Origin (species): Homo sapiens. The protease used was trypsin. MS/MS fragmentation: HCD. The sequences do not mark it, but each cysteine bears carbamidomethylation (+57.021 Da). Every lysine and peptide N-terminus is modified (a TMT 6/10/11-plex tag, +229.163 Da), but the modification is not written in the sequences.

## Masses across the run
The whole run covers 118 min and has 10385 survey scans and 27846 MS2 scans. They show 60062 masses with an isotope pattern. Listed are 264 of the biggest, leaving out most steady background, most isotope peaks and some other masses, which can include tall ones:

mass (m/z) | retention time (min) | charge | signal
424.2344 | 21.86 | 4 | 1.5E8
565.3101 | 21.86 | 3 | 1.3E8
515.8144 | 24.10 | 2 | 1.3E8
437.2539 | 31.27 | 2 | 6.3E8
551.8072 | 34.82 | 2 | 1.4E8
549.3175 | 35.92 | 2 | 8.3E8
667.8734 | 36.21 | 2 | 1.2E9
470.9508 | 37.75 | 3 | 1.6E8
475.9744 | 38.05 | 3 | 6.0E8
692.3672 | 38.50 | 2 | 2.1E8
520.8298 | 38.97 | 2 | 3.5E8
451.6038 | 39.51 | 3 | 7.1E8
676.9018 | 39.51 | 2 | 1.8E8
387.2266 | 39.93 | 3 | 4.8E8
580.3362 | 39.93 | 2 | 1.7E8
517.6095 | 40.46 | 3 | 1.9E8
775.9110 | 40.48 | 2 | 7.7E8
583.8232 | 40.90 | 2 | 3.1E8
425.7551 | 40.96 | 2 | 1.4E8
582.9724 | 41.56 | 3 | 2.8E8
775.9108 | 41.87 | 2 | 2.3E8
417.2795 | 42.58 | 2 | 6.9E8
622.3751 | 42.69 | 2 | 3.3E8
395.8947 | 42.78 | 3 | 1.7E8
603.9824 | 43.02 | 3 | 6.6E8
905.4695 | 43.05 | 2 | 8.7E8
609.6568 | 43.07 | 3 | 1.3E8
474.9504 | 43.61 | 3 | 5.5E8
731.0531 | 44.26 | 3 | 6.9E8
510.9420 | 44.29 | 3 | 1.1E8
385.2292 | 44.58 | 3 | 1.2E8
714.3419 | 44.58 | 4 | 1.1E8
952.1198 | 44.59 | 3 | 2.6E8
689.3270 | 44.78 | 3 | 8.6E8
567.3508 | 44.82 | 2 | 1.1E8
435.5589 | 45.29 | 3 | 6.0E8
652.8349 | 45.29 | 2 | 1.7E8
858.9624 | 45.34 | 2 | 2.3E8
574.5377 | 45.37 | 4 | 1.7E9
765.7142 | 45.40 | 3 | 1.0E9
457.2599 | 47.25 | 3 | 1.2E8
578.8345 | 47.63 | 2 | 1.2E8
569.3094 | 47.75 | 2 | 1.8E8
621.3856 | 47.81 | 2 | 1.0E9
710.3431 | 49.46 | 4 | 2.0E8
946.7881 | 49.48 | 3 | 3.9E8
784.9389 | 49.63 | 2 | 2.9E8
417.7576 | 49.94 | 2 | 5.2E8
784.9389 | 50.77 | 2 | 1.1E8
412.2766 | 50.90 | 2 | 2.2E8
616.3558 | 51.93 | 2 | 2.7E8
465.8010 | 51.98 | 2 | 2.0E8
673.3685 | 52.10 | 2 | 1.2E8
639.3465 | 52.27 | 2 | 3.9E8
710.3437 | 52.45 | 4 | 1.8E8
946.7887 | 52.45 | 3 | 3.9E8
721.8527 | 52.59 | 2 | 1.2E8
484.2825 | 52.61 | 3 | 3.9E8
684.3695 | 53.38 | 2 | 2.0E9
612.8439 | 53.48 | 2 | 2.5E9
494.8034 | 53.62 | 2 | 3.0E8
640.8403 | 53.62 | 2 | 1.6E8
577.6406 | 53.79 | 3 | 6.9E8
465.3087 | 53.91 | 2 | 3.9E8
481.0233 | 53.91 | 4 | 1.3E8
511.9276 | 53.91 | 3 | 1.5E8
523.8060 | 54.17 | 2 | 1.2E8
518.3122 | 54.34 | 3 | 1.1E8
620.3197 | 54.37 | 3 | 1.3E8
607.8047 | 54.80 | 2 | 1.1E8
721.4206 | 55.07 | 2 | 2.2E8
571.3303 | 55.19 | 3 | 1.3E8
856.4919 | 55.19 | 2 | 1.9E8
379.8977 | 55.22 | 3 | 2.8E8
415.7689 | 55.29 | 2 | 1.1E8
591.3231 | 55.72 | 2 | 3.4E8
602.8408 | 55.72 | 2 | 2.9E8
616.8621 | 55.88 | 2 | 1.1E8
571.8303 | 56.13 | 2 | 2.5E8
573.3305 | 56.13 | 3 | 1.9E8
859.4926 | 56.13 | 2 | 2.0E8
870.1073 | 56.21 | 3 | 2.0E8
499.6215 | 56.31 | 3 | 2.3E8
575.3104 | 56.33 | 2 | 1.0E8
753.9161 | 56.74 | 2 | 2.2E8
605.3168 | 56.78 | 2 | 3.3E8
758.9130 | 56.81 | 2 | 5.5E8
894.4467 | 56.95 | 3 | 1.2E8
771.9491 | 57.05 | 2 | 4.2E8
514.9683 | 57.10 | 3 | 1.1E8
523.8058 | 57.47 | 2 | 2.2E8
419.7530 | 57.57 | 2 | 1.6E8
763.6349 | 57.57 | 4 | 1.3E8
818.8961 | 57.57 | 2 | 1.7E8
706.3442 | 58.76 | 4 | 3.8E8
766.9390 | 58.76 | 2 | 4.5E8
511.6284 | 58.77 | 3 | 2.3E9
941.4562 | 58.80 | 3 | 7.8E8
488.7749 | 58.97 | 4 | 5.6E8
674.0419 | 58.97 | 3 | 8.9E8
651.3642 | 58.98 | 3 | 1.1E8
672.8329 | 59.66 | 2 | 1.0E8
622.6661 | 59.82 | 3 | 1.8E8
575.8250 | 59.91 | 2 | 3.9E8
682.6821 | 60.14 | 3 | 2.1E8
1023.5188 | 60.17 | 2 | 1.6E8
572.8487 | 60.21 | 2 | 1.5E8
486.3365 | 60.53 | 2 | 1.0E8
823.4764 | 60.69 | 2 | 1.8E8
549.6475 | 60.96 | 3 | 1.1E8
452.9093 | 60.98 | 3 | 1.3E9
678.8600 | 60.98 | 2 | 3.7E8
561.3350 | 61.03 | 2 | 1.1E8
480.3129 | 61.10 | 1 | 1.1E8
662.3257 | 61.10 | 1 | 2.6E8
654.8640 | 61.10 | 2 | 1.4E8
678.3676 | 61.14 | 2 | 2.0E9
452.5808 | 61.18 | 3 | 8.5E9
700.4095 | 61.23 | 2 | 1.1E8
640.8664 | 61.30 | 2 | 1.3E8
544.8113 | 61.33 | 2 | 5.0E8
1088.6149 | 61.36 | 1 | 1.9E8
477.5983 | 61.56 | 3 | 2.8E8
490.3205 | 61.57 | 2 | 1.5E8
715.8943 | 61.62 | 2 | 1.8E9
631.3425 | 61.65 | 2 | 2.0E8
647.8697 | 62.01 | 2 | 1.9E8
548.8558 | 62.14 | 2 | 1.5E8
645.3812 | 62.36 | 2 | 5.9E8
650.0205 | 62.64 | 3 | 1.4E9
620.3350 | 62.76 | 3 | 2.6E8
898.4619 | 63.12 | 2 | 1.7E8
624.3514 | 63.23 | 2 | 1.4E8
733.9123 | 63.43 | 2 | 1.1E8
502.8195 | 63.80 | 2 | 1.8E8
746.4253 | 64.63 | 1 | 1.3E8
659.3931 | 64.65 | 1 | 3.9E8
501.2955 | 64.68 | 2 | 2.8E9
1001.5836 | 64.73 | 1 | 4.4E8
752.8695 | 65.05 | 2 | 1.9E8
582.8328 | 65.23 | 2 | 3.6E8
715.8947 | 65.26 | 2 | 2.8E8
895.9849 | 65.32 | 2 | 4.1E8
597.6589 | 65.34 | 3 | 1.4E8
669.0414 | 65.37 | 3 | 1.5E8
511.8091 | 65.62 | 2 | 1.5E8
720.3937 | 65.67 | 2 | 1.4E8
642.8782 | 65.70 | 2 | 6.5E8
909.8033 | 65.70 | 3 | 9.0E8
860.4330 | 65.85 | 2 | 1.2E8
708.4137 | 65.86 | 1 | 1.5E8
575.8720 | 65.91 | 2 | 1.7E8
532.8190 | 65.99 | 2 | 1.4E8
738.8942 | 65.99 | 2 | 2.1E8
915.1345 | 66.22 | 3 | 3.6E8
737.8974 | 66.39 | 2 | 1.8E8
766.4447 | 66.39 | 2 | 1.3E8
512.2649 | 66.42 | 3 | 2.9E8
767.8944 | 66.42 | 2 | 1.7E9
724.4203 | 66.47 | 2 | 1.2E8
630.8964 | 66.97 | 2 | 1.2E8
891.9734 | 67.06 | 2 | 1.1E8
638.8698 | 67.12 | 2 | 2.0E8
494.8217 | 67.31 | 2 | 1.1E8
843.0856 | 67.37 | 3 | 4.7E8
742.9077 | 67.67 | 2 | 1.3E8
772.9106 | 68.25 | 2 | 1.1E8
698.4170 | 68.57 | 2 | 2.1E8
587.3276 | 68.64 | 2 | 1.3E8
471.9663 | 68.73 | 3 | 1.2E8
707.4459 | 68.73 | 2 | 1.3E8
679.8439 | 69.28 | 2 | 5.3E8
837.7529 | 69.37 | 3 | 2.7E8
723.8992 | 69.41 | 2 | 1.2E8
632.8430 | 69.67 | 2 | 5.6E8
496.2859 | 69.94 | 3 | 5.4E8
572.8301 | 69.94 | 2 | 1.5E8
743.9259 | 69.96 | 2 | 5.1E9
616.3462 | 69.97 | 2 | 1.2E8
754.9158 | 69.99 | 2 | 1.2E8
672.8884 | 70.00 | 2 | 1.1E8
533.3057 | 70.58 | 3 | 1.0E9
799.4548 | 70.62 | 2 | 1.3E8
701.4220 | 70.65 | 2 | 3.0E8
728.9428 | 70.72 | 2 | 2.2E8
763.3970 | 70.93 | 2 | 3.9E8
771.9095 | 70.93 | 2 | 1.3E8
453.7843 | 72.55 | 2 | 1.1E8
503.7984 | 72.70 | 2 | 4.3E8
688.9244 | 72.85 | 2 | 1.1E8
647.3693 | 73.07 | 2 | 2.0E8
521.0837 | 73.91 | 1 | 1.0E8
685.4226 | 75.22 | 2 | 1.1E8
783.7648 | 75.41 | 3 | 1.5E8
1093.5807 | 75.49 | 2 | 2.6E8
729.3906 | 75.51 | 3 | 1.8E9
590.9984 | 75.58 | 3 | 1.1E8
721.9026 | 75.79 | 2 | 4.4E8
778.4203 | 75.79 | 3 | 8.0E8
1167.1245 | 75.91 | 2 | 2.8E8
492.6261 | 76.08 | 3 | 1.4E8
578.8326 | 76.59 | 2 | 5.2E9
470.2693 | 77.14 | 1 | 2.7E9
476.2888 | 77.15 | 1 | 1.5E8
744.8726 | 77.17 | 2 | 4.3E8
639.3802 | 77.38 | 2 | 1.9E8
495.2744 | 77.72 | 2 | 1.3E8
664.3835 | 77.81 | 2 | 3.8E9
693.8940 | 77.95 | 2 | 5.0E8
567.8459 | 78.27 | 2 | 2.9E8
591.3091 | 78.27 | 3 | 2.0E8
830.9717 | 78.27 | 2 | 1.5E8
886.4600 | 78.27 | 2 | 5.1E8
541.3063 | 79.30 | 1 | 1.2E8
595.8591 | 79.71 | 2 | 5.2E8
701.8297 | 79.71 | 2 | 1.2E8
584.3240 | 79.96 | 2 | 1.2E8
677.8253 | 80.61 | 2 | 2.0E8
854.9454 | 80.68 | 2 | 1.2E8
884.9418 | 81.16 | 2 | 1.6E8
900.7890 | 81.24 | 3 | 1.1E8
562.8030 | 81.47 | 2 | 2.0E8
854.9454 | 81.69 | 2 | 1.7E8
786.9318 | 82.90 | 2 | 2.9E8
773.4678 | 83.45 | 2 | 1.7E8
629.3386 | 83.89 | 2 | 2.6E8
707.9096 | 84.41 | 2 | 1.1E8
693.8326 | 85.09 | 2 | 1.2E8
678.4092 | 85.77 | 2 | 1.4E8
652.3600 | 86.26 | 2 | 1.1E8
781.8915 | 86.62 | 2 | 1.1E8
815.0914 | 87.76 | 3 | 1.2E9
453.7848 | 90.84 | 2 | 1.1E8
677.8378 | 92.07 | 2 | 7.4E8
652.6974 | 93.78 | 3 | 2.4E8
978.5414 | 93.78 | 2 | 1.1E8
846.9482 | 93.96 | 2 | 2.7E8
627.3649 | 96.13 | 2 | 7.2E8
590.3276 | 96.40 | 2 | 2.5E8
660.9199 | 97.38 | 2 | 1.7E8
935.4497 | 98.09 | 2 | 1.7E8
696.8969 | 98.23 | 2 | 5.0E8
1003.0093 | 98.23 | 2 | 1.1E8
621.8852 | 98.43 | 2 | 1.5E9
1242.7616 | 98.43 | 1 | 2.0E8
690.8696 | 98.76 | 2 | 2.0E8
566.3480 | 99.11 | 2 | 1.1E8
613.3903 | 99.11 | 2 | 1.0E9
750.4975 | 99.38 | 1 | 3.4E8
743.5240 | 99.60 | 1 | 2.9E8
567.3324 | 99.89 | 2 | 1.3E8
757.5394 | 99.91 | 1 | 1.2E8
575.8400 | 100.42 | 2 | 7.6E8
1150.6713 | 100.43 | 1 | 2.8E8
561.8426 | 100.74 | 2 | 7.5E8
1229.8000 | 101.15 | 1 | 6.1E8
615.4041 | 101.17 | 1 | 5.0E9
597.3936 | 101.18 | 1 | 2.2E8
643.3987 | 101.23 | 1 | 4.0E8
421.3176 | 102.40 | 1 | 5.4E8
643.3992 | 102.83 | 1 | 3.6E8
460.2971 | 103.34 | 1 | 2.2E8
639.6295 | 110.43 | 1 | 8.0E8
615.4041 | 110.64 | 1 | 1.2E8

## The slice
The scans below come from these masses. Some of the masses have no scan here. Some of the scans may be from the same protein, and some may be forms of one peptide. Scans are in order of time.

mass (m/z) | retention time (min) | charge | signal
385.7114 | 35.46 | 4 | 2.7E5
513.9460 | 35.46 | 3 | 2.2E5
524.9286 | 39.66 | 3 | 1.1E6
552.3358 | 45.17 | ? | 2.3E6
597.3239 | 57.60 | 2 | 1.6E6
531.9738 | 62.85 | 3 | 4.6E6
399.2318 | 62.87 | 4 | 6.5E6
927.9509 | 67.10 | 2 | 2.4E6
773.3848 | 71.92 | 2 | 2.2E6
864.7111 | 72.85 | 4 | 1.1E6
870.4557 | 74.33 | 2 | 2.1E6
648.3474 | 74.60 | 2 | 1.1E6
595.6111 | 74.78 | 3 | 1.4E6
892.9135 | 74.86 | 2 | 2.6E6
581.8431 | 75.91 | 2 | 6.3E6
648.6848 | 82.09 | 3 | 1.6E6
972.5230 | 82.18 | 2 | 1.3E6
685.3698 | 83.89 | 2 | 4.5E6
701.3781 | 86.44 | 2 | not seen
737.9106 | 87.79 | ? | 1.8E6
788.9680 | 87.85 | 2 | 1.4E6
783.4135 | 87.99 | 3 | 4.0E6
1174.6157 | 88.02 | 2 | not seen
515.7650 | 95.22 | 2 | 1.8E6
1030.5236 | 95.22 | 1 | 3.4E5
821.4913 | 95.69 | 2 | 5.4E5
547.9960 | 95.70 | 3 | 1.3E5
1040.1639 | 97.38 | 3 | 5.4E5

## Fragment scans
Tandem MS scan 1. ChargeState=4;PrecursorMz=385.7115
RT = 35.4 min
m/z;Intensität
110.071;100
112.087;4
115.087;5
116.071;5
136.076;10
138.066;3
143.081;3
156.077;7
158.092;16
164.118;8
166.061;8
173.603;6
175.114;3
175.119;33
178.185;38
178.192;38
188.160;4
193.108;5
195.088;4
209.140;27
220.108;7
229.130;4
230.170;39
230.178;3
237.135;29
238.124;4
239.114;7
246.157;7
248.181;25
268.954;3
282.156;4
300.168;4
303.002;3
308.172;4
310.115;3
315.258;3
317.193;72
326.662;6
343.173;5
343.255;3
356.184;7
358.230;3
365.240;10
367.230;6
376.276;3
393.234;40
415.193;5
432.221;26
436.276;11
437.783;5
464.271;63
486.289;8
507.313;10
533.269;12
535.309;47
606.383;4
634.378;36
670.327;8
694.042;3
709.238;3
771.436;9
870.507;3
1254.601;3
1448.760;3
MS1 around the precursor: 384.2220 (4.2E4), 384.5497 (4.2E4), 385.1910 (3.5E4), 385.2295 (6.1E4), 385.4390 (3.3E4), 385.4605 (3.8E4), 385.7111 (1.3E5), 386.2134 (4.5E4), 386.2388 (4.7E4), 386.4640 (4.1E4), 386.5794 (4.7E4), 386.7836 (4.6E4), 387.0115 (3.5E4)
Ranking:
1. YAAVHVHTN(deam)AAR (99%)
Fragment assignments:
110.071 immonium H
317.193 y3
464.271 b2
535.309 b3
393.234 b1
230.170 cleaved tag
634.378 b4
175.119 y1
237.135 internal VH
209.140 internal VH-28
432.221 y4
158.092 y1-17
533.269 y5
436.276 a2
365.240 a1
507.313 a3
136.076 immonium Y
771.436 b5
670.327 y6
246.157 y2
239.114 internal HT
326.662 y6-18^2
415.193 y4-17
115.087 internal AA-28
308.172 internal AVH
229.130 y2-17
606.383 a4
300.168 y3-17
112.087 immonium R-17
870.507 b6
143.081 internal AA

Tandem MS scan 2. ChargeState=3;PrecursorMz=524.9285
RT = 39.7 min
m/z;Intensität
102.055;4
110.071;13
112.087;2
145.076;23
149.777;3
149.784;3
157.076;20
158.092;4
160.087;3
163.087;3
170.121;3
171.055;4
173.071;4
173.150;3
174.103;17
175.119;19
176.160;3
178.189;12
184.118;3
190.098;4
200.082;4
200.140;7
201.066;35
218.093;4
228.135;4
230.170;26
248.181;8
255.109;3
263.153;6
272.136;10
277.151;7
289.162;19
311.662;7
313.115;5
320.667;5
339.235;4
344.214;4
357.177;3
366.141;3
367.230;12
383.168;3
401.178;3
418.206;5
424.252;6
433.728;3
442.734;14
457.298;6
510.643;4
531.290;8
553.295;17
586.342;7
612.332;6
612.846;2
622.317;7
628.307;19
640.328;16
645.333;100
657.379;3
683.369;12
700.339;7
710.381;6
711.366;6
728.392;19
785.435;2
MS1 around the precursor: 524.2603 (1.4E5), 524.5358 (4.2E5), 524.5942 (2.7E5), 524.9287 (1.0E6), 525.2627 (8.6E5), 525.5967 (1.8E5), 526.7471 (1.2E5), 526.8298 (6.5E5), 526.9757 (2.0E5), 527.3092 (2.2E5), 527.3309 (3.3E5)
Ranking:
1. HGESTWNLENR isolated at M+1 (90%)
Fragment assignments:
645.333 y5
230.170 cleaved tag
175.119 y1
628.307 y5-17
289.162 y2
553.295 b3
640.328 b4
110.071 immonium H
367.230 b1
272.136 y2-17
531.290 y4
311.662 b4-18^2
622.317 b4-18
200.140 internal NL-28
277.151 b3^2
424.252 b2
612.332 a4
320.667 b4^2
418.206 y3
158.092 y1-17
228.135 internal NL
339.235 a1
102.055 immonium E
184.118 b1^2
357.177 internal NLE
401.178 y3-17
112.087 immonium R-17

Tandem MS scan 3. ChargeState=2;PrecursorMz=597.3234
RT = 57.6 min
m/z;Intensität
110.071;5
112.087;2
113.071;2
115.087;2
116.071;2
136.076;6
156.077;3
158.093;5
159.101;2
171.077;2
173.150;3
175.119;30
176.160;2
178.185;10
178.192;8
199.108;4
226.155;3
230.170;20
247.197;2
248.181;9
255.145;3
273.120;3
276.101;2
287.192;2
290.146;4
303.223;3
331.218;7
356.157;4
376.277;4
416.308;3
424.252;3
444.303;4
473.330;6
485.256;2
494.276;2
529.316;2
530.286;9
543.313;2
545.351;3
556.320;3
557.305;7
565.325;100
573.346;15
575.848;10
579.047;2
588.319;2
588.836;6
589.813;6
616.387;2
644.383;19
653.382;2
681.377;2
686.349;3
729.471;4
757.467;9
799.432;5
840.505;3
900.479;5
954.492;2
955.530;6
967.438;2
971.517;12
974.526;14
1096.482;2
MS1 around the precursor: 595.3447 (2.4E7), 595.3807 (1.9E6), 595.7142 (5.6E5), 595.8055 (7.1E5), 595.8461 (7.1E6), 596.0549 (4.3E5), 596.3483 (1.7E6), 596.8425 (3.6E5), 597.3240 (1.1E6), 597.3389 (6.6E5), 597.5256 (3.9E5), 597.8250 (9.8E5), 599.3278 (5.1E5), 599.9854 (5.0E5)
Ranking:
1. TIEALM(ox)DR (99%)
Fragment assignments:
565.325 precursor-64^2
175.119 y1
230.170 cleaved tag
644.383 b4
573.346 b3
757.467 b5
557.305 y5-64
331.218 b1
955.530 b7-64
158.093 y1-17
799.432 y7-64
729.471 a5
444.303 b2
290.146 y2
840.505 b6-64
545.351 a3
416.308 a2
273.120 y2-17
303.223 a1
686.349 y6-64
616.387 a4
112.087 immonium R-17
588.319 precursor-18^2

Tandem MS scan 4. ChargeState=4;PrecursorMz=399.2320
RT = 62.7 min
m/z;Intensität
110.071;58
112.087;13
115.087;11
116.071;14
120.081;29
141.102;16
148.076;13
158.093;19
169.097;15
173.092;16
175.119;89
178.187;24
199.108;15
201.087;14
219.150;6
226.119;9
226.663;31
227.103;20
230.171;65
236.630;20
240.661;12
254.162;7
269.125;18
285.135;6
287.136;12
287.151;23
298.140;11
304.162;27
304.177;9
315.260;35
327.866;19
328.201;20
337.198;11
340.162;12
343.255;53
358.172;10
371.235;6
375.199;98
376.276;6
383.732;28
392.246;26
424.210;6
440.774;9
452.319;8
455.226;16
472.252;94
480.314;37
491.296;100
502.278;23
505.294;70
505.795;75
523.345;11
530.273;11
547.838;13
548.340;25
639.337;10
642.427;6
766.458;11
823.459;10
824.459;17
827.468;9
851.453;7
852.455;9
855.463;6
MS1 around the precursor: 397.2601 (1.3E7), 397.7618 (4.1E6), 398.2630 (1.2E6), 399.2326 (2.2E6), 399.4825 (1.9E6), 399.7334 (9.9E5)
Ranking:
1. IHFRPELPAER (99%)
Fragment assignments:
375.199 y3
472.252 y4
175.119 y1
505.795 b6^2+i
505.294 b6^2
230.171 cleaved tag
110.071 immonium H
343.255 b1
480.314 b2
315.260 a1
120.081 immonium F
383.732 b4-17^2
304.162 y2
392.246 b4^2
227.103 internal PE
236.630 y4^2
158.093 y1-17
173.092 internal AE-28
141.102 internal PA-28
455.226 y4-17
169.097 internal PA
199.108 internal PE-28
201.087 internal AE
112.087 immonium R-17
240.661 b2^2
287.136 y2-17
530.273 internal FRPE
766.458 b4-17
337.198 b6^3
298.140 internal PAE
358.172 y3-17
304.177 internal FR
440.774 b5^2
452.319 a2
254.162 internal RP
285.135 internal HF

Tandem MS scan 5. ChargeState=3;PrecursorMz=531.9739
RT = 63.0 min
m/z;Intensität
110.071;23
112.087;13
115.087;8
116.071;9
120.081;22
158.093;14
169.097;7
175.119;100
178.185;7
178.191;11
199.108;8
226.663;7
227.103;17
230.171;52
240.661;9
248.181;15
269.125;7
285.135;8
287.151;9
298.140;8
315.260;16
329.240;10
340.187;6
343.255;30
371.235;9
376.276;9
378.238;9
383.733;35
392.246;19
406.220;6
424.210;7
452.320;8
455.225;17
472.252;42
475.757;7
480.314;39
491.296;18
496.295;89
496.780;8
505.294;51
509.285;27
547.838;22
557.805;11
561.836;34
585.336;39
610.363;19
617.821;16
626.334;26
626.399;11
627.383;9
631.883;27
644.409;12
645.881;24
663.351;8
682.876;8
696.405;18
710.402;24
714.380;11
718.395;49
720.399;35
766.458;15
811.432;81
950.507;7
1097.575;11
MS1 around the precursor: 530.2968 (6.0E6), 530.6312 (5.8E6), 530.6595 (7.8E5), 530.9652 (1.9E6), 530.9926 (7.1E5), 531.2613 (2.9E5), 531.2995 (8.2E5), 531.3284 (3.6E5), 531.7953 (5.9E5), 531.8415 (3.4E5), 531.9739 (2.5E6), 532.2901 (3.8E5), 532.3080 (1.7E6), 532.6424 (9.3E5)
Same neutral mass as scan 4, in a different charge state and at about the same time. The peaks in common include scan 4's b1, b2, b2^2, b4^2, b6^2, y1 and y4.
Ranking:
1. IHFRPELPAER (99%)
Fragment assignments:
175.119 y1
811.432 y7
230.171 cleaved tag
505.294 b6^2
472.252 y4
480.314 b2
585.336 y5
383.733 b4-17^2
561.836 b7^2
343.255 b1
626.334 y10^2
645.881 b9^2
710.402 b10^2
110.071 immonium H
120.081 immonium F
392.246 b4^2
610.363 b8^2
455.225 y4-17
227.103 internal PE
617.821 y10-17^2
315.260 a1
766.458 b4-17
158.093 y1-17
112.087 immonium R-17
714.380 y6
1097.575 y9-17
557.805 y9^2
627.383 b3
240.661 b2^2
496.780 b6-17^2
199.108 internal PE-28
285.135 internal HF
452.320 a2
298.140 internal PAE
169.097 internal PA
475.757 y8-17^2
950.507 y8-17
340.187 internal PEL
406.220 y7^2

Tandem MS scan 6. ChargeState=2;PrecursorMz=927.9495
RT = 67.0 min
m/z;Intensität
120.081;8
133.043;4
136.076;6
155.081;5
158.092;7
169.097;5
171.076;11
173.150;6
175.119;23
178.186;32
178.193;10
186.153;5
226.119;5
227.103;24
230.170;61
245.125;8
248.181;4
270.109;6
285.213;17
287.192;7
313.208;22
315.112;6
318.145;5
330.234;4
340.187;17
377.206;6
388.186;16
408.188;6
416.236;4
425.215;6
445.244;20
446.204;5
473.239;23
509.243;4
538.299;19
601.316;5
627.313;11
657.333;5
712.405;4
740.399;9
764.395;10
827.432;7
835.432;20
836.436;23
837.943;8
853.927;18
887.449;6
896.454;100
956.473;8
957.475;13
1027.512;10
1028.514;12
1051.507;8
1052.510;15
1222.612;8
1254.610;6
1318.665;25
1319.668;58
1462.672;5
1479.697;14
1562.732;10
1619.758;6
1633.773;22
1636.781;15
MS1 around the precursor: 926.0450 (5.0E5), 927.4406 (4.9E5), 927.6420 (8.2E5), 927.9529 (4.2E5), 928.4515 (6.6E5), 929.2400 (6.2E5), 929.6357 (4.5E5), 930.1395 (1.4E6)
Ranking:
1. M(ox)CPGLSEAPELYSR (99%)
Fragment assignments:
230.170 cleaved tag
1318.665 y12
175.119 y1
473.239 b2-64
835.432 y7
538.299 y4
1028.514 b8-64+i
627.313 b4-64
764.395 y6
1027.512 b8-64
740.399 b5-64
245.125 y2-17
956.473 b7-64
1051.507 y9
158.092 y1-17
827.432 b6-64
408.188 y3-17
136.076 immonium Y
377.206 b1
425.215 y3
509.243 a2
133.043 immonium C(cam)

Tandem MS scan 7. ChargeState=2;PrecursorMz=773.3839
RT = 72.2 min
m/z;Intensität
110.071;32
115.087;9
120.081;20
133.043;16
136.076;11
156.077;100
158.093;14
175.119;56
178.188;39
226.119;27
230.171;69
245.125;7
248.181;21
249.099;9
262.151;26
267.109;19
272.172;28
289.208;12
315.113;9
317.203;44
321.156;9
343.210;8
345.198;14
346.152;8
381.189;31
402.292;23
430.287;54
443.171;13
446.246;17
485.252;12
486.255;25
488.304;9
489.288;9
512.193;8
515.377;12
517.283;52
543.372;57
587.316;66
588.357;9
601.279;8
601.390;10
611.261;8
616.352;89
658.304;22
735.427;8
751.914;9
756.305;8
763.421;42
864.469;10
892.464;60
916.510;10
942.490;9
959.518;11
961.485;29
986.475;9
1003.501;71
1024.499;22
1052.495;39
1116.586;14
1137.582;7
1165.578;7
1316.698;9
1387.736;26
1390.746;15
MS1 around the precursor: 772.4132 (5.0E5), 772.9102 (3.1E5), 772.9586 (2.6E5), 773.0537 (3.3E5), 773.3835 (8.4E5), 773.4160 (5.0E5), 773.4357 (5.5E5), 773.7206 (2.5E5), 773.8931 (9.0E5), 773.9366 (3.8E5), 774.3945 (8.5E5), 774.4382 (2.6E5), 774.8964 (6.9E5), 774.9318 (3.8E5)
Ranking:
1. DTAVFECLPQH (99%)
Fragment assignments:
156.077 y1
616.352 b4
230.171 cleaved tag
892.464 b6
517.283 b3
317.203 a1
763.421 b5
1052.495 b7
110.071 immonium H
381.189 y3
1024.499 a7
120.081 immonium F
267.109 y2-17
446.246 b2
133.043 immonium C(cam)
345.198 b1
864.469 a6
489.288 a3
588.357 a4
735.427 a5
1137.582 a8
1165.578 b8

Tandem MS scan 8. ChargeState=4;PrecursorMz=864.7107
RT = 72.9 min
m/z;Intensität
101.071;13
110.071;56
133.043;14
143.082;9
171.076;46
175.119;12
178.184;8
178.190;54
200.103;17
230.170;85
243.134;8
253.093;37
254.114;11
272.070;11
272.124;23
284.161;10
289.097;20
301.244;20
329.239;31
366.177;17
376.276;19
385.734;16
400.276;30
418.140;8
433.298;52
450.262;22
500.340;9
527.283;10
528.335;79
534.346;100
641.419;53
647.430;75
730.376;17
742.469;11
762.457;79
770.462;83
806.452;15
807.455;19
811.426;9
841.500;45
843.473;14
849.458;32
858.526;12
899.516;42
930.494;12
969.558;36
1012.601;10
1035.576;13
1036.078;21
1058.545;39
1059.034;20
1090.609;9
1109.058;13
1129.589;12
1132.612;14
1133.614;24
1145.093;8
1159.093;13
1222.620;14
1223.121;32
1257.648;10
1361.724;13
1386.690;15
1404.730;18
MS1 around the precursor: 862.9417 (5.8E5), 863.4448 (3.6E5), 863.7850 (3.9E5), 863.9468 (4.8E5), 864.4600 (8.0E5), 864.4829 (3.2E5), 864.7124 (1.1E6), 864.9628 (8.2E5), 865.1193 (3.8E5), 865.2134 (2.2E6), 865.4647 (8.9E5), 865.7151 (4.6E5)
Ranking:
1. VAQLEAQCQEPCKDTVQIHDITGK (99%)
Fragment assignments:
534.346 y3
230.170 cleaved tag
770.462 b5
762.457 y5
528.335 b3
647.430 y4
110.071 immonium H
641.419 b4
433.298 y2
841.500 b6
899.516 y6
253.093 internal HD
969.558 b7
1223.121 b17^2+i
329.239 b1
400.276 b2
450.262 y6^2
1036.078 y14^2+i
289.097 internal QC
301.244 a1
376.276 y1
200.103 internal AQ
366.177 internal IHD
730.376 internal PCKD
1386.690 b10
1222.620 b17^2
133.043 immonium C(cam)
1035.576 y14^2
101.071 immonium Q
1109.058 b15^2
1129.589 b8
930.494 internal PCKDTV
742.469 a5
1257.648 b9
1012.601 y7
500.340 a3
243.134 internal LE
418.140 internal CQE

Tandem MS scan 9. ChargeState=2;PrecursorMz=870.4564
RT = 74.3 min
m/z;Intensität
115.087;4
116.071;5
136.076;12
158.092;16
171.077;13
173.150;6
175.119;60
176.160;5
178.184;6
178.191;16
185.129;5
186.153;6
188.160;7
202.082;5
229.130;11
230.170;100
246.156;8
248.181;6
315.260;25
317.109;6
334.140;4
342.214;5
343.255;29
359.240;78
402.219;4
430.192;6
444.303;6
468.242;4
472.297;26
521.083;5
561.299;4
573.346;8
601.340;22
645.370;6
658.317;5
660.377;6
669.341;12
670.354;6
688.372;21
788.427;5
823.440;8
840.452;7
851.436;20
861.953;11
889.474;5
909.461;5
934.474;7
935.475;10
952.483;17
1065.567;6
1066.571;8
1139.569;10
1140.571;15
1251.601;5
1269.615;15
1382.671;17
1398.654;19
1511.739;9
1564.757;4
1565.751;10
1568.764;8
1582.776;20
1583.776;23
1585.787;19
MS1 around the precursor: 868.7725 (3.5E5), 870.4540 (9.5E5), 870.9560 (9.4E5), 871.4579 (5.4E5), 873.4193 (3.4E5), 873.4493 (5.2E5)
Ranking:
1. LEESYTLNSDLAR (99%)
Fragment assignments:
230.170 cleaved tag
359.240 y3
175.119 y1
343.255 b1
472.297 b2
315.260 a1
601.340 b3
688.372 b4
851.436 b5
952.483 b6
158.092 y1-17
136.076 immonium Y
229.130 y2-17
1139.569 y10
246.156 y2
573.346 a3
823.440 a5
934.474 b6-18
317.109 internal NSD
430.192 internal LNSD
444.303 a2
660.377 a4
1065.567 b7
342.214 y3-17
788.427 y7
185.129 internal LA
658.317 y6-17
889.474 y8
202.082 internal NS
561.299 y5

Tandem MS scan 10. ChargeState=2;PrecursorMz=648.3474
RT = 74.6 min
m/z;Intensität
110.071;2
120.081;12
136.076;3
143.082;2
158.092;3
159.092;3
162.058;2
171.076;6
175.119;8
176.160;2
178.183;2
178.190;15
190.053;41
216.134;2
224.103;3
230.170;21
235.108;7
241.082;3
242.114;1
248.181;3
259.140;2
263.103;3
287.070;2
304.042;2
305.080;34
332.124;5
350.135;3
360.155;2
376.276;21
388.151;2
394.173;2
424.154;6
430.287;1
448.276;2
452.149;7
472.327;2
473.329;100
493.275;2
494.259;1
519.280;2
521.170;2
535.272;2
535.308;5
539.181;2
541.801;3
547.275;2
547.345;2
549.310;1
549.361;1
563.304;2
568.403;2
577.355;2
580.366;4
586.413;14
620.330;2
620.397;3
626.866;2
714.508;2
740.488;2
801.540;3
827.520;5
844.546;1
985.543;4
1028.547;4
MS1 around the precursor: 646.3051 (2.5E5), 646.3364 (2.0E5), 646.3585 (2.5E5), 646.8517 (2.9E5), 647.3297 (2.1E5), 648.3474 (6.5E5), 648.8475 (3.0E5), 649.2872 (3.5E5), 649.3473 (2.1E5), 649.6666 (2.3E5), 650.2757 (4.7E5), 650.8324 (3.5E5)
Ranking: unknown

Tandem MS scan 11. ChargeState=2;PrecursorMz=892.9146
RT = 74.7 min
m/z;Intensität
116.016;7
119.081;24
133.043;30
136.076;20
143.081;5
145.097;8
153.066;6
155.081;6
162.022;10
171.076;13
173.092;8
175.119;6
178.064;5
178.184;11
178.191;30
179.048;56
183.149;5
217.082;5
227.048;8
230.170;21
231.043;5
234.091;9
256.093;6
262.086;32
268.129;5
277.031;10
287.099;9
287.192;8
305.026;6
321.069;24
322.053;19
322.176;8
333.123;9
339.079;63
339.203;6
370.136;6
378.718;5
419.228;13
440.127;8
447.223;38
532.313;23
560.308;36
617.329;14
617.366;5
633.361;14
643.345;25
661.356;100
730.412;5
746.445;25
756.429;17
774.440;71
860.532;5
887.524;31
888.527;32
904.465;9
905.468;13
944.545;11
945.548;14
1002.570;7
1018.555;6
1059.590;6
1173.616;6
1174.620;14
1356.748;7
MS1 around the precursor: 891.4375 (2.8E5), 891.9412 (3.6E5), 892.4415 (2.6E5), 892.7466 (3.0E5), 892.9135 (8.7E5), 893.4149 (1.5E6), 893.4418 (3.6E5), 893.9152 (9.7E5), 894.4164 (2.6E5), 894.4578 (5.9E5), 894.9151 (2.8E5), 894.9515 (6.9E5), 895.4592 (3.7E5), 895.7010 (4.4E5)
Ranking:
1. GCITIIGGGDTATCC (99%)
Fragment assignments:
661.356 b4
774.440 b5
339.079 y2
179.048 y1
447.223 b2
560.308 b3
262.086 internal TC
888.527 b6+i
887.524 b6
133.043 immonium C(cam)
746.445 a5
643.345 b4-18
321.069 y2-18
532.313 a3
230.170 cleaved tag
756.429 b5-18
633.361 a4
419.228 a2
944.545 b7
234.091 internal TC-28
287.099 internal GGGD
333.123 internal ATC
173.092 internal TA
440.127 y3
287.192 b1
145.097 internal TA-28
1173.616 b10
155.081 internal TA-18
217.082 internal DT

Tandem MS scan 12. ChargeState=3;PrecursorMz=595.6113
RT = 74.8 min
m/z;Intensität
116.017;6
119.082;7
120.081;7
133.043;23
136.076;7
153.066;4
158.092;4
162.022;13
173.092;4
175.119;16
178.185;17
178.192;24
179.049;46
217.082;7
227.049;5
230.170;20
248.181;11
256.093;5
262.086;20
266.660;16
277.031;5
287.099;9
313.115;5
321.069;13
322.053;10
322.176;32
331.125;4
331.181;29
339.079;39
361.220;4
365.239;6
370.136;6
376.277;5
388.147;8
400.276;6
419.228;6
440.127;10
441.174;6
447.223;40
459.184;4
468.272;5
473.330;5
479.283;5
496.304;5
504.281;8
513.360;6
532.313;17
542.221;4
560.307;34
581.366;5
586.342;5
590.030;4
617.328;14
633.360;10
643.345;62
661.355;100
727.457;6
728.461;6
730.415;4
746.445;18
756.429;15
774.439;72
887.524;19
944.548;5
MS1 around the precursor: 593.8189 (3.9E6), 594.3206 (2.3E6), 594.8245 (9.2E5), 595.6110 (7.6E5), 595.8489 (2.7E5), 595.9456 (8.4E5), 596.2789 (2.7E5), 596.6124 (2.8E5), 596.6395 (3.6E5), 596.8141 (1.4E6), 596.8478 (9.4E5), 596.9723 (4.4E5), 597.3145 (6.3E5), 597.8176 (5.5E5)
Same neutral mass as scan 11, in a different charge state and at about the same time. Recurring here: scan 11's b3, b4, b5, b6, b7, y1, y2 and y3.
Ranking:
1. GCITIIGGGDTATCC (99%)
Fragment assignments:
661.355 b4
774.439 b5
643.345 b4-18
179.049 y1
447.223 b2
339.079 y2
560.307 b3
133.043 immonium C(cam)
262.086 internal TC
230.170 cleaved tag
887.524 b6
746.445 a5
532.313 a3
756.429 b5-18
321.069 y2-18
633.360 a4
440.127 y3
287.099 internal GGGD
217.082 internal DT
419.228 a2
944.548 b7
173.092 internal TA
331.125 internal GGDT

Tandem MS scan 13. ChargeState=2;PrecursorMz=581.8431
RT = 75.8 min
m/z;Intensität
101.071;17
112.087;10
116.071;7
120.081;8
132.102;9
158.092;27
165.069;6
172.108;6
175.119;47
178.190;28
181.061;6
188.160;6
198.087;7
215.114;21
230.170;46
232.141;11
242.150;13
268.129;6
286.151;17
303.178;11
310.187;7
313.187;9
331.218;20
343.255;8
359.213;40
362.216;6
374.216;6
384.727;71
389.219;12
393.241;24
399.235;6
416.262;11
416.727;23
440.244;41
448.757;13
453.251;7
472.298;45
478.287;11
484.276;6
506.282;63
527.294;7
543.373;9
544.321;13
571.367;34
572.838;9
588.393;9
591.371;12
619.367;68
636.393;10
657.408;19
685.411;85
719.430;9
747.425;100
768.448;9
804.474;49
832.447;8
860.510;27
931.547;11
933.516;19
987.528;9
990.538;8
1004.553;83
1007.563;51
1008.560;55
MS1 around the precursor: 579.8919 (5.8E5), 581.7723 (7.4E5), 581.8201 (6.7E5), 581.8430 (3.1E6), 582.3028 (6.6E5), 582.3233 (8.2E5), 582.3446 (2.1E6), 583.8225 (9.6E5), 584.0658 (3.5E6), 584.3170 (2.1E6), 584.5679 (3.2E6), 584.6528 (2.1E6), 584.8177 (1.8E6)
Ranking:
1. EFIQLAGR (99%)
Fragment assignments:
747.425 b4
619.367 b3
506.282 b2
804.474 y7
175.119 y1
230.170 cleaved tag
359.213 b1
158.092 y1-17
860.510 b5
215.114 y2-17
331.218 a1
657.408 y6
101.071 immonium Q
286.151 y3-17
242.150 internal IQ
544.321 y5
389.219 internal FIQ
591.371 a3
416.262 y4
232.141 y2
303.178 y3
931.547 b6
478.287 a2
112.087 immonium R-17
572.838 precursor-18^2
719.430 a4
313.187 internal QLA
120.081 immonium F
527.294 y5-17
399.235 y4-17

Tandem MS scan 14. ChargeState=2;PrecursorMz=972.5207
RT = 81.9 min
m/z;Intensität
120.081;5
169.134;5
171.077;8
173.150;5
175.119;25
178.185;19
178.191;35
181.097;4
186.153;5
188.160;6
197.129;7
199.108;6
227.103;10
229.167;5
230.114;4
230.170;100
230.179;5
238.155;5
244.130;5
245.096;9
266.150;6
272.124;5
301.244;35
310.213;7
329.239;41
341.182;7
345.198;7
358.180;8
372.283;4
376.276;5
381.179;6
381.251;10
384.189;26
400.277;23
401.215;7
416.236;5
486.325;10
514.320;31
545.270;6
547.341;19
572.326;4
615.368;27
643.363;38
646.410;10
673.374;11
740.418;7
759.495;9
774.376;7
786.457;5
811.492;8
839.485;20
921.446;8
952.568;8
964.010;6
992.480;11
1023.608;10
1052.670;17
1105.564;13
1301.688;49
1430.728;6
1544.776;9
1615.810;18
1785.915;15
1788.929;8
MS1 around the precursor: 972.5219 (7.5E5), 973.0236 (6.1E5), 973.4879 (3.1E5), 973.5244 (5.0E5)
Ranking:
1. VANEPVLAFTQGSPER (99%)
Fragment assignments:
230.170 cleaved tag
1301.688 y12
329.239 b1
643.363 b4
301.244 a1
514.320 b3
615.368 a4
384.189 y3-17
175.119 y1
400.277 b2
839.485 b6
1615.810 y15
1105.564 y10
992.480 y9
486.325 a3
1023.608 b8
227.103 internal EP
381.251 internal PVLA
1544.776 y14
952.568 b7
921.446 y8
811.492 a6
774.376 y7
310.213 internal PVL
740.418 b5
197.129 internal PV
401.215 y3
1430.728 y13
545.270 y5
199.108 internal EP-28
964.010 precursor-17^2
169.134 internal PV-28
120.081 immonium F
230.114 internal TQ
372.283 a2

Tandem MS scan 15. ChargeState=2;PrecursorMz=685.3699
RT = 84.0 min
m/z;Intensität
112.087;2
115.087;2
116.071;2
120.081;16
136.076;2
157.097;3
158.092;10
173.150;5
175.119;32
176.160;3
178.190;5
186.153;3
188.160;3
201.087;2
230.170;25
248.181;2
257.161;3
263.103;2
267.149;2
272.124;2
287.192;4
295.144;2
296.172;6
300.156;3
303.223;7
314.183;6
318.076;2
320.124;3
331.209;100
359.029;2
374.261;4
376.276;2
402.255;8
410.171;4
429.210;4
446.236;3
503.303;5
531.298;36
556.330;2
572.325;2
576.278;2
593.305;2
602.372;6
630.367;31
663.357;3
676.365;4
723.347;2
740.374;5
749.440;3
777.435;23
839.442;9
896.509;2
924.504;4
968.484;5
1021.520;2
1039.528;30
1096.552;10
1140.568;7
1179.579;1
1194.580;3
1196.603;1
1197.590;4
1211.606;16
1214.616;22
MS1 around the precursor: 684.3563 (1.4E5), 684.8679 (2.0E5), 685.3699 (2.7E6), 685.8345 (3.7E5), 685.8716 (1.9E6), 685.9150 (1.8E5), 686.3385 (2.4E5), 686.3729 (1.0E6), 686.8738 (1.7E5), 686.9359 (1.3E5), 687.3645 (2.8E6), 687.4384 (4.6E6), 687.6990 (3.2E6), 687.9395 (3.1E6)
Ranking:
1. TAEVFFDGVR (99%)
Fragment assignments:
331.209 y3
531.298 b3
175.119 y1
630.367 b4
1039.528 b7
230.170 cleaved tag
777.435 b5
120.081 immonium F
1096.552 b8
158.092 y1-17
839.442 y7
402.255 b2
303.223 a1
314.183 y3-17
602.372 a4
503.303 a3
740.374 y6
968.484 y8
676.365 precursor-18^2
924.504 b6
429.210 y4-17
374.261 a2
410.171 internal FFD
157.097 internal GV
749.440 a5
320.124 internal FDG
257.161 y2-17
446.236 y4
300.156 internal AEV
576.278 y5-17
593.305 y5
201.087 internal AE
263.103 internal FD
896.509 a6
272.124 internal DGV
267.149 internal FF-28
723.347 y6-17
1021.520 b7-18
295.144 internal FF
112.087 immonium R-17

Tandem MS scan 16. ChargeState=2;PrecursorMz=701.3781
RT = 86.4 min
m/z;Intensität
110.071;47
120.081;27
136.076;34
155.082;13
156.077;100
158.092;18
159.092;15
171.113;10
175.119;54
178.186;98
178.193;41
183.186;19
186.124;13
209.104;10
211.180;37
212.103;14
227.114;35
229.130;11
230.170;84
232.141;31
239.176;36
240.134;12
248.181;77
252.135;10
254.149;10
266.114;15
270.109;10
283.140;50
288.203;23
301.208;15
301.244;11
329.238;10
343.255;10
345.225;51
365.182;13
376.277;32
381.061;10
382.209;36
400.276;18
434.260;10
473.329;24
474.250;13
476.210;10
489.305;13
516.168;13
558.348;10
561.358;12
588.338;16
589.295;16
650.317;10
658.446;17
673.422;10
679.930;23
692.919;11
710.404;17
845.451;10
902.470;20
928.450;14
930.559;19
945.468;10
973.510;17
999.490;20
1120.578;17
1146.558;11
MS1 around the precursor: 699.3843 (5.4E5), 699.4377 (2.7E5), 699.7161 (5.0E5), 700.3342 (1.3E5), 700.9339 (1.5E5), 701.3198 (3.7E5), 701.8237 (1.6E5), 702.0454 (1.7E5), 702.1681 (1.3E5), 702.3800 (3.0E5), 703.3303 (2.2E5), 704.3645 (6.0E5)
Ranking: none found

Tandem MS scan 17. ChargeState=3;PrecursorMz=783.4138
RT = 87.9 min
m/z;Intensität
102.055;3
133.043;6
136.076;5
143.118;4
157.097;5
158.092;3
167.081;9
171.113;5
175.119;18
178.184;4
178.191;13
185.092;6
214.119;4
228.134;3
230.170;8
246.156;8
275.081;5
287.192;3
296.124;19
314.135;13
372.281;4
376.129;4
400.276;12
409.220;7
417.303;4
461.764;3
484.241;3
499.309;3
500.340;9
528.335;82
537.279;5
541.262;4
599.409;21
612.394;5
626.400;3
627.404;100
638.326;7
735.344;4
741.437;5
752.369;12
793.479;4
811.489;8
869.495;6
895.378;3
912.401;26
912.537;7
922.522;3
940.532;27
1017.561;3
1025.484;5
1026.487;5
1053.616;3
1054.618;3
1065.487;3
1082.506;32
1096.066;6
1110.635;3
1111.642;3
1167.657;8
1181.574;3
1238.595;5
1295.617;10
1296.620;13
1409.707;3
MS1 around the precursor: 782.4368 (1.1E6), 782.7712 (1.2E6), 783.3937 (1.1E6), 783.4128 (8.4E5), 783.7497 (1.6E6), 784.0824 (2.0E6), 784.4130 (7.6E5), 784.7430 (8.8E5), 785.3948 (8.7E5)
Ranking:
1. GLQVPSELGGVGLCNTQYAR (99%)
Fragment assignments:
627.404 b4
528.335 b3
1082.506 y9
940.532 b7
912.401 y7
599.409 a4
296.124 internal PSE-18
175.119 y1
1296.620 y12+i
314.135 internal PSE
400.276 b2
752.369 y6
1295.617 y12
167.081 internal PS-18
500.340 a3
1167.657 b10
246.156 y2
811.489 b6
230.170 cleaved tag
409.220 y3
638.326 y5
912.537 a7
133.043 immonium C(cam)
185.092 internal PS
1026.487 y8+i
275.081 internal CN
136.076 immonium Y
1238.595 y11
1025.484 y8
537.279 y4
171.113 internal LG
157.097 internal GV
541.262 internal PSELGG
372.281 a2
143.118 internal LG-28
793.479 b6-18
214.119 internal GGV
735.344 y6-17
376.129 internal CNT
287.192 b1
1054.618 b8+i
895.378 y7-17
1181.574 y10
102.055 immonium E
228.134 internal QV
1065.487 y9-17
922.522 b7-18
484.241 internal PSELG
1111.642 b9+i
1053.616 b8
158.092 y1-17
1110.635 b9

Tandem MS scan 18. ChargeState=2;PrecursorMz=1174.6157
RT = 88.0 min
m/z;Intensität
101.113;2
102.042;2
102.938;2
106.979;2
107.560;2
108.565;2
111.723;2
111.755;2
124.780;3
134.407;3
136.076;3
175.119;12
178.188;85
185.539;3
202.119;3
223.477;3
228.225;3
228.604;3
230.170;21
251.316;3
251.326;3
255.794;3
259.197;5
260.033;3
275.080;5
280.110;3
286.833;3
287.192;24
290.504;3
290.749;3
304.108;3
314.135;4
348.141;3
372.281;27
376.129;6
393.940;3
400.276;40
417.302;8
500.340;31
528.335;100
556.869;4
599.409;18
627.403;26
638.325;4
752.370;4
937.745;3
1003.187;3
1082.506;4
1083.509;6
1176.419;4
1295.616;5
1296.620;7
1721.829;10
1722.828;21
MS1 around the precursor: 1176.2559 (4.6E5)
The same neutral mass as scan 17, in a different charge state and at about the same time. The peaks in common include that scan's b2, b3, b4, y1, y5, y6, y9 and y12.
Ranking:
1. GLQVPSELGGVGLCNTQYAR (90%)
Fragment assignments:
528.335 b3
400.276 b2
500.340 a3
372.281 a2
627.403 b4
287.192 b1
230.170 cleaved tag
599.409 a4
175.119 y1
1721.829 y16
1296.620 y12+i
376.129 internal CNT
1295.616 y12
259.197 a1
275.080 internal CN
752.370 y6
638.325 y5
1082.506 y9
314.135 internal PSE
136.076 immonium Y

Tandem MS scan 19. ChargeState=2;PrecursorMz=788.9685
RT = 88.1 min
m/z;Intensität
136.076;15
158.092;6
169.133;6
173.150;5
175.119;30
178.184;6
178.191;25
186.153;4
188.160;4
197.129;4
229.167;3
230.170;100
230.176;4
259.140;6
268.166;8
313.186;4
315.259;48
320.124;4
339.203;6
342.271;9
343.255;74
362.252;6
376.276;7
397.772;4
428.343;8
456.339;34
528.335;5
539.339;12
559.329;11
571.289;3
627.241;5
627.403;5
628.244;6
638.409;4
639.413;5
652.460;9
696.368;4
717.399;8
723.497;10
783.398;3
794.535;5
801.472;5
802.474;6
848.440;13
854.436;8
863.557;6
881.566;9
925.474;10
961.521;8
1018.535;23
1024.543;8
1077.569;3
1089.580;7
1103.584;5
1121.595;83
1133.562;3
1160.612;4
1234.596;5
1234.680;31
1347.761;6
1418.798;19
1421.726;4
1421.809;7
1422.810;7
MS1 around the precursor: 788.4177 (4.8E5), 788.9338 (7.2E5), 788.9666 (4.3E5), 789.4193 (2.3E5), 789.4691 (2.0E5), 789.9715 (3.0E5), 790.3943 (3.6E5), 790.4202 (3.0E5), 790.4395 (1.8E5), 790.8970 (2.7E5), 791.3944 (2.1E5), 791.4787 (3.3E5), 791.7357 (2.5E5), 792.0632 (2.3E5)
Ranking:
1. ILPVAASYSAVTR (99%)
Fragment assignments:
230.170 cleaved tag
1121.595 y11
343.255 b1
315.259 a1
456.339 b2
1234.680 y12
175.119 y1
136.076 immonium Y
723.497 b5
925.474 y9
652.460 b4
881.566 b7
428.343 a2
268.166 internal PVA
854.436 y8
1024.543 y10
339.203 internal PVAA
863.557 b7-18
259.140 y2-17
158.092 y1-17
169.133 internal PV-28
794.535 b6
1103.584 y11-18
197.129 internal PV
696.368 y6
783.398 y7

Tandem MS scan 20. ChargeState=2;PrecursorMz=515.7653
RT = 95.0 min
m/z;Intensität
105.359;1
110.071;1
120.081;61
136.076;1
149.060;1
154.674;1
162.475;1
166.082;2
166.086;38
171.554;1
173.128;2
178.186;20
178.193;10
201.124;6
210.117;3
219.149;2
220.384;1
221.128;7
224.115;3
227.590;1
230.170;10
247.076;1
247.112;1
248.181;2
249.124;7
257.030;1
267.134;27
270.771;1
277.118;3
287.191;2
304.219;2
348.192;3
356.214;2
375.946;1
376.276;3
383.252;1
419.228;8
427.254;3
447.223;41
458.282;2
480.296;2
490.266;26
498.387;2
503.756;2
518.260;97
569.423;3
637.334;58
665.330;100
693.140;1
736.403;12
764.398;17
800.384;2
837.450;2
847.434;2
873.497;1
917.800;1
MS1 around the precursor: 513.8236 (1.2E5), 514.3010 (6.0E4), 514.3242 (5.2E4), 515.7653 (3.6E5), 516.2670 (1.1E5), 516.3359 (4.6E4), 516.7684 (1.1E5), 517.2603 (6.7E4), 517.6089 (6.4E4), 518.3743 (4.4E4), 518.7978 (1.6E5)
Ranking:
1. GCAFVTF (99%)
Fragment assignments:
665.330 b4
518.260 b3
120.081 immonium F
637.334 a4
447.223 b2
166.086 y1
267.134 y2
490.266 a3
764.398 b5
736.403 a5
230.170 cleaved tag
419.228 a2
249.124 y2-18
201.124 internal VT
348.192 y3-18
287.191 b1
847.434 b6-18
173.128 internal VT-28

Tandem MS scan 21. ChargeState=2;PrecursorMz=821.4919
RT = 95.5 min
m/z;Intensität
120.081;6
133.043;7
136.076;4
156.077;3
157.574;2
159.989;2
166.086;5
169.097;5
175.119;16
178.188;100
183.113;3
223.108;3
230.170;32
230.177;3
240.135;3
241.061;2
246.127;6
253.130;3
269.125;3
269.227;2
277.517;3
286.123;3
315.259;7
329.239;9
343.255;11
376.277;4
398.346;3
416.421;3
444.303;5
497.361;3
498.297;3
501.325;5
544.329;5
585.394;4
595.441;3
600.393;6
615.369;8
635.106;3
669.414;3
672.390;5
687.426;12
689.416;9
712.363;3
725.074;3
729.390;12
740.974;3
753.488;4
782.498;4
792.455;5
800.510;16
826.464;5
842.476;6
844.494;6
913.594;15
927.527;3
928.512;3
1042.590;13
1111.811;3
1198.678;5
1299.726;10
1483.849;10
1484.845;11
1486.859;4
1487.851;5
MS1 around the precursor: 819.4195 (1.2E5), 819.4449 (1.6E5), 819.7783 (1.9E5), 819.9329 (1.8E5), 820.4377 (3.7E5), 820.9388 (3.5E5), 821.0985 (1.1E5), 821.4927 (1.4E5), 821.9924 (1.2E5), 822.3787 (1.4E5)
Ranking:
1. LTGVSLLPAVSAER (99%)
Fragment assignments:
230.170 cleaved tag
800.510 b6
175.119 y1
913.594 b7
1042.590 y10
687.426 b5
729.390 y7
343.255 b1
1299.726 y13
315.259 a1
842.476 y8
600.393 b4
444.303 b2
501.325 b3
1198.678 y12
782.498 b6-18
669.414 b5-18
712.363 y7-17

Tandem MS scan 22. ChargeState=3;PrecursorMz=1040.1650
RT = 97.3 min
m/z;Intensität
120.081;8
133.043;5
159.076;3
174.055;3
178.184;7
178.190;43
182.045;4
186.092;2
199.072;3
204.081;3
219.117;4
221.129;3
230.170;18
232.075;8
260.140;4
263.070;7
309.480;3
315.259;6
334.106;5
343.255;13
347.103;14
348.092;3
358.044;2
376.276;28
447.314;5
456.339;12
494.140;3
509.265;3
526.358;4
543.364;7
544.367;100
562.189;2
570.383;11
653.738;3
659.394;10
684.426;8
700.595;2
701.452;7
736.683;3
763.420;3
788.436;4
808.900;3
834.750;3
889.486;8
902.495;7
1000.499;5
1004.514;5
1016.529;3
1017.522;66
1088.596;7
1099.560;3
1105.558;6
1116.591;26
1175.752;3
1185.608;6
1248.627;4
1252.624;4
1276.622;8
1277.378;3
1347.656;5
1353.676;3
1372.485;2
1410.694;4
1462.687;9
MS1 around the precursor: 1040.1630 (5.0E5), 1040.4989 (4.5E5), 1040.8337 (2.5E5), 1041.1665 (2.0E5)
Ranking:
1. LLNNW(diox)DVCADM(ox)VGTFTDTEDPAK (90%)
Fragment assignments:
544.367 y3
1017.522 b6
376.276 y1
1116.591 b7
230.170 cleaved tag
347.103 internal CAD
343.255 b1
456.339 b2
570.383 b3
659.394 y4
1462.687 b10
889.486 y6
684.426 b4
120.081 immonium F
1276.622 b8
232.075 internal CA
902.495 b5
1088.596 a7
263.070 internal DM(ox)
315.259 a1
1105.558 y8
447.314 y2
133.043 immonium C(cam)
334.106 internal W(diox)D
1004.514 y7
1347.656 b9
1000.499 b6-17
1248.627 a8
788.436 y5
1252.624 y9
526.358 y3-18
1410.694 y11
494.140 internal CADM(ox)
1099.560 b7-17
1353.676 y10
159.076 internal GT
204.081 internal CA-28
562.189 internal NNW(diox)D

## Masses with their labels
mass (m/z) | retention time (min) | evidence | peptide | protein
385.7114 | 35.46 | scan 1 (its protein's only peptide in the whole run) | YAAVHVHTN(deam)AAR | PPM1F (rests on one peptide)
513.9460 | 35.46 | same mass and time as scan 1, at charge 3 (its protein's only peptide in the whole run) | YAAVHVHTN(deam)AAR | PPM1F (rests on one peptide)
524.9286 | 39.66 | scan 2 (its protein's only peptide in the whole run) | HGESTWNLENR isolated at M+1 | PGAM4 (rests on one peptide)
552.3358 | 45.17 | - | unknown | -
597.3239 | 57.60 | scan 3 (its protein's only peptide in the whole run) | TIEALM(ox)DR | MRPS6 (rests on one peptide)
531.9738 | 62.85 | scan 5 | IHFRPELPAER | MAOA
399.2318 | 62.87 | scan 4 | IHFRPELPAER | MAOA
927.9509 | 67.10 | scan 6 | M(ox)CPGLSEAPELYSR | MRGPRF
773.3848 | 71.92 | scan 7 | DTAVFECLPQH | APOH
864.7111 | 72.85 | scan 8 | VAQLEAQCQEPCKDTVQIHDITGK | FGG
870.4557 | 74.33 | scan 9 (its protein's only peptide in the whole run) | LEESYTLNSDLAR | SERPINB1 (rests on one peptide)
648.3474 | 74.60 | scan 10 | unknown | -
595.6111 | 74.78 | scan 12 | GCITIIGGGDTATCC | PGK1
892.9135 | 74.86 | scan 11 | GCITIIGGGDTATCC | PGK1
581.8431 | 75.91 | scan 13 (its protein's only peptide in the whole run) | EFIQLAGR | VAC14 (rests on one peptide)
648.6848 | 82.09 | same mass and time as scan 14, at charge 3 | VANEPVLAFTQGSPER | ALDH4A1
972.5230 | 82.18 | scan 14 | VANEPVLAFTQGSPER | ALDH4A1
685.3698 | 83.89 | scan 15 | TAEVFFDGVR | ACADVL
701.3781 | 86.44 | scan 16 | unknown | -
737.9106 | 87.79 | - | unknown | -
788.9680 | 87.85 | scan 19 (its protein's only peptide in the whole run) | ILPVAASYSAVTR | TUBGCP2 (rests on one peptide)
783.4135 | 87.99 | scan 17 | GLQVPSELGGVGLCNTQYAR | ACADVL
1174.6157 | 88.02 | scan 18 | GLQVPSELGGVGLCNTQYAR | ACADVL
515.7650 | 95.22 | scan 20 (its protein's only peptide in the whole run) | GCAFVTF | CELF1 (or a close relative) (rests on one peptide)
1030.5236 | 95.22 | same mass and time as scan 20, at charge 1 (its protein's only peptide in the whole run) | GCAFVTF | CELF1 (or a close relative) (rests on one peptide)
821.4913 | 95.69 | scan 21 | LTGVSLLPAVSAER | MRGPRF
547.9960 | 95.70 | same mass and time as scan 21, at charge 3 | LTGVSLLPAVSAER | MRGPRF
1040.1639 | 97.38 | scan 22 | LLNNW(diox)DVCADM(ox)VGTFTDTEDPAK | RBP4

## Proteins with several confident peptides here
- Scans 6 and 21: 2 peptides of Mas-related G-protein coupled receptor member F (MRGPRF, Q96AM1). These scans cover residues 17-30 and 128-141 of its 343 residues.
- Scans 15, 17 and 18: 2 peptides of Very long-chain specific acyl-CoA dehydrogenase, mitochondrial (ACADVL, P49748). These scans cover residues 143-162 and 307-316 of its 655 residues.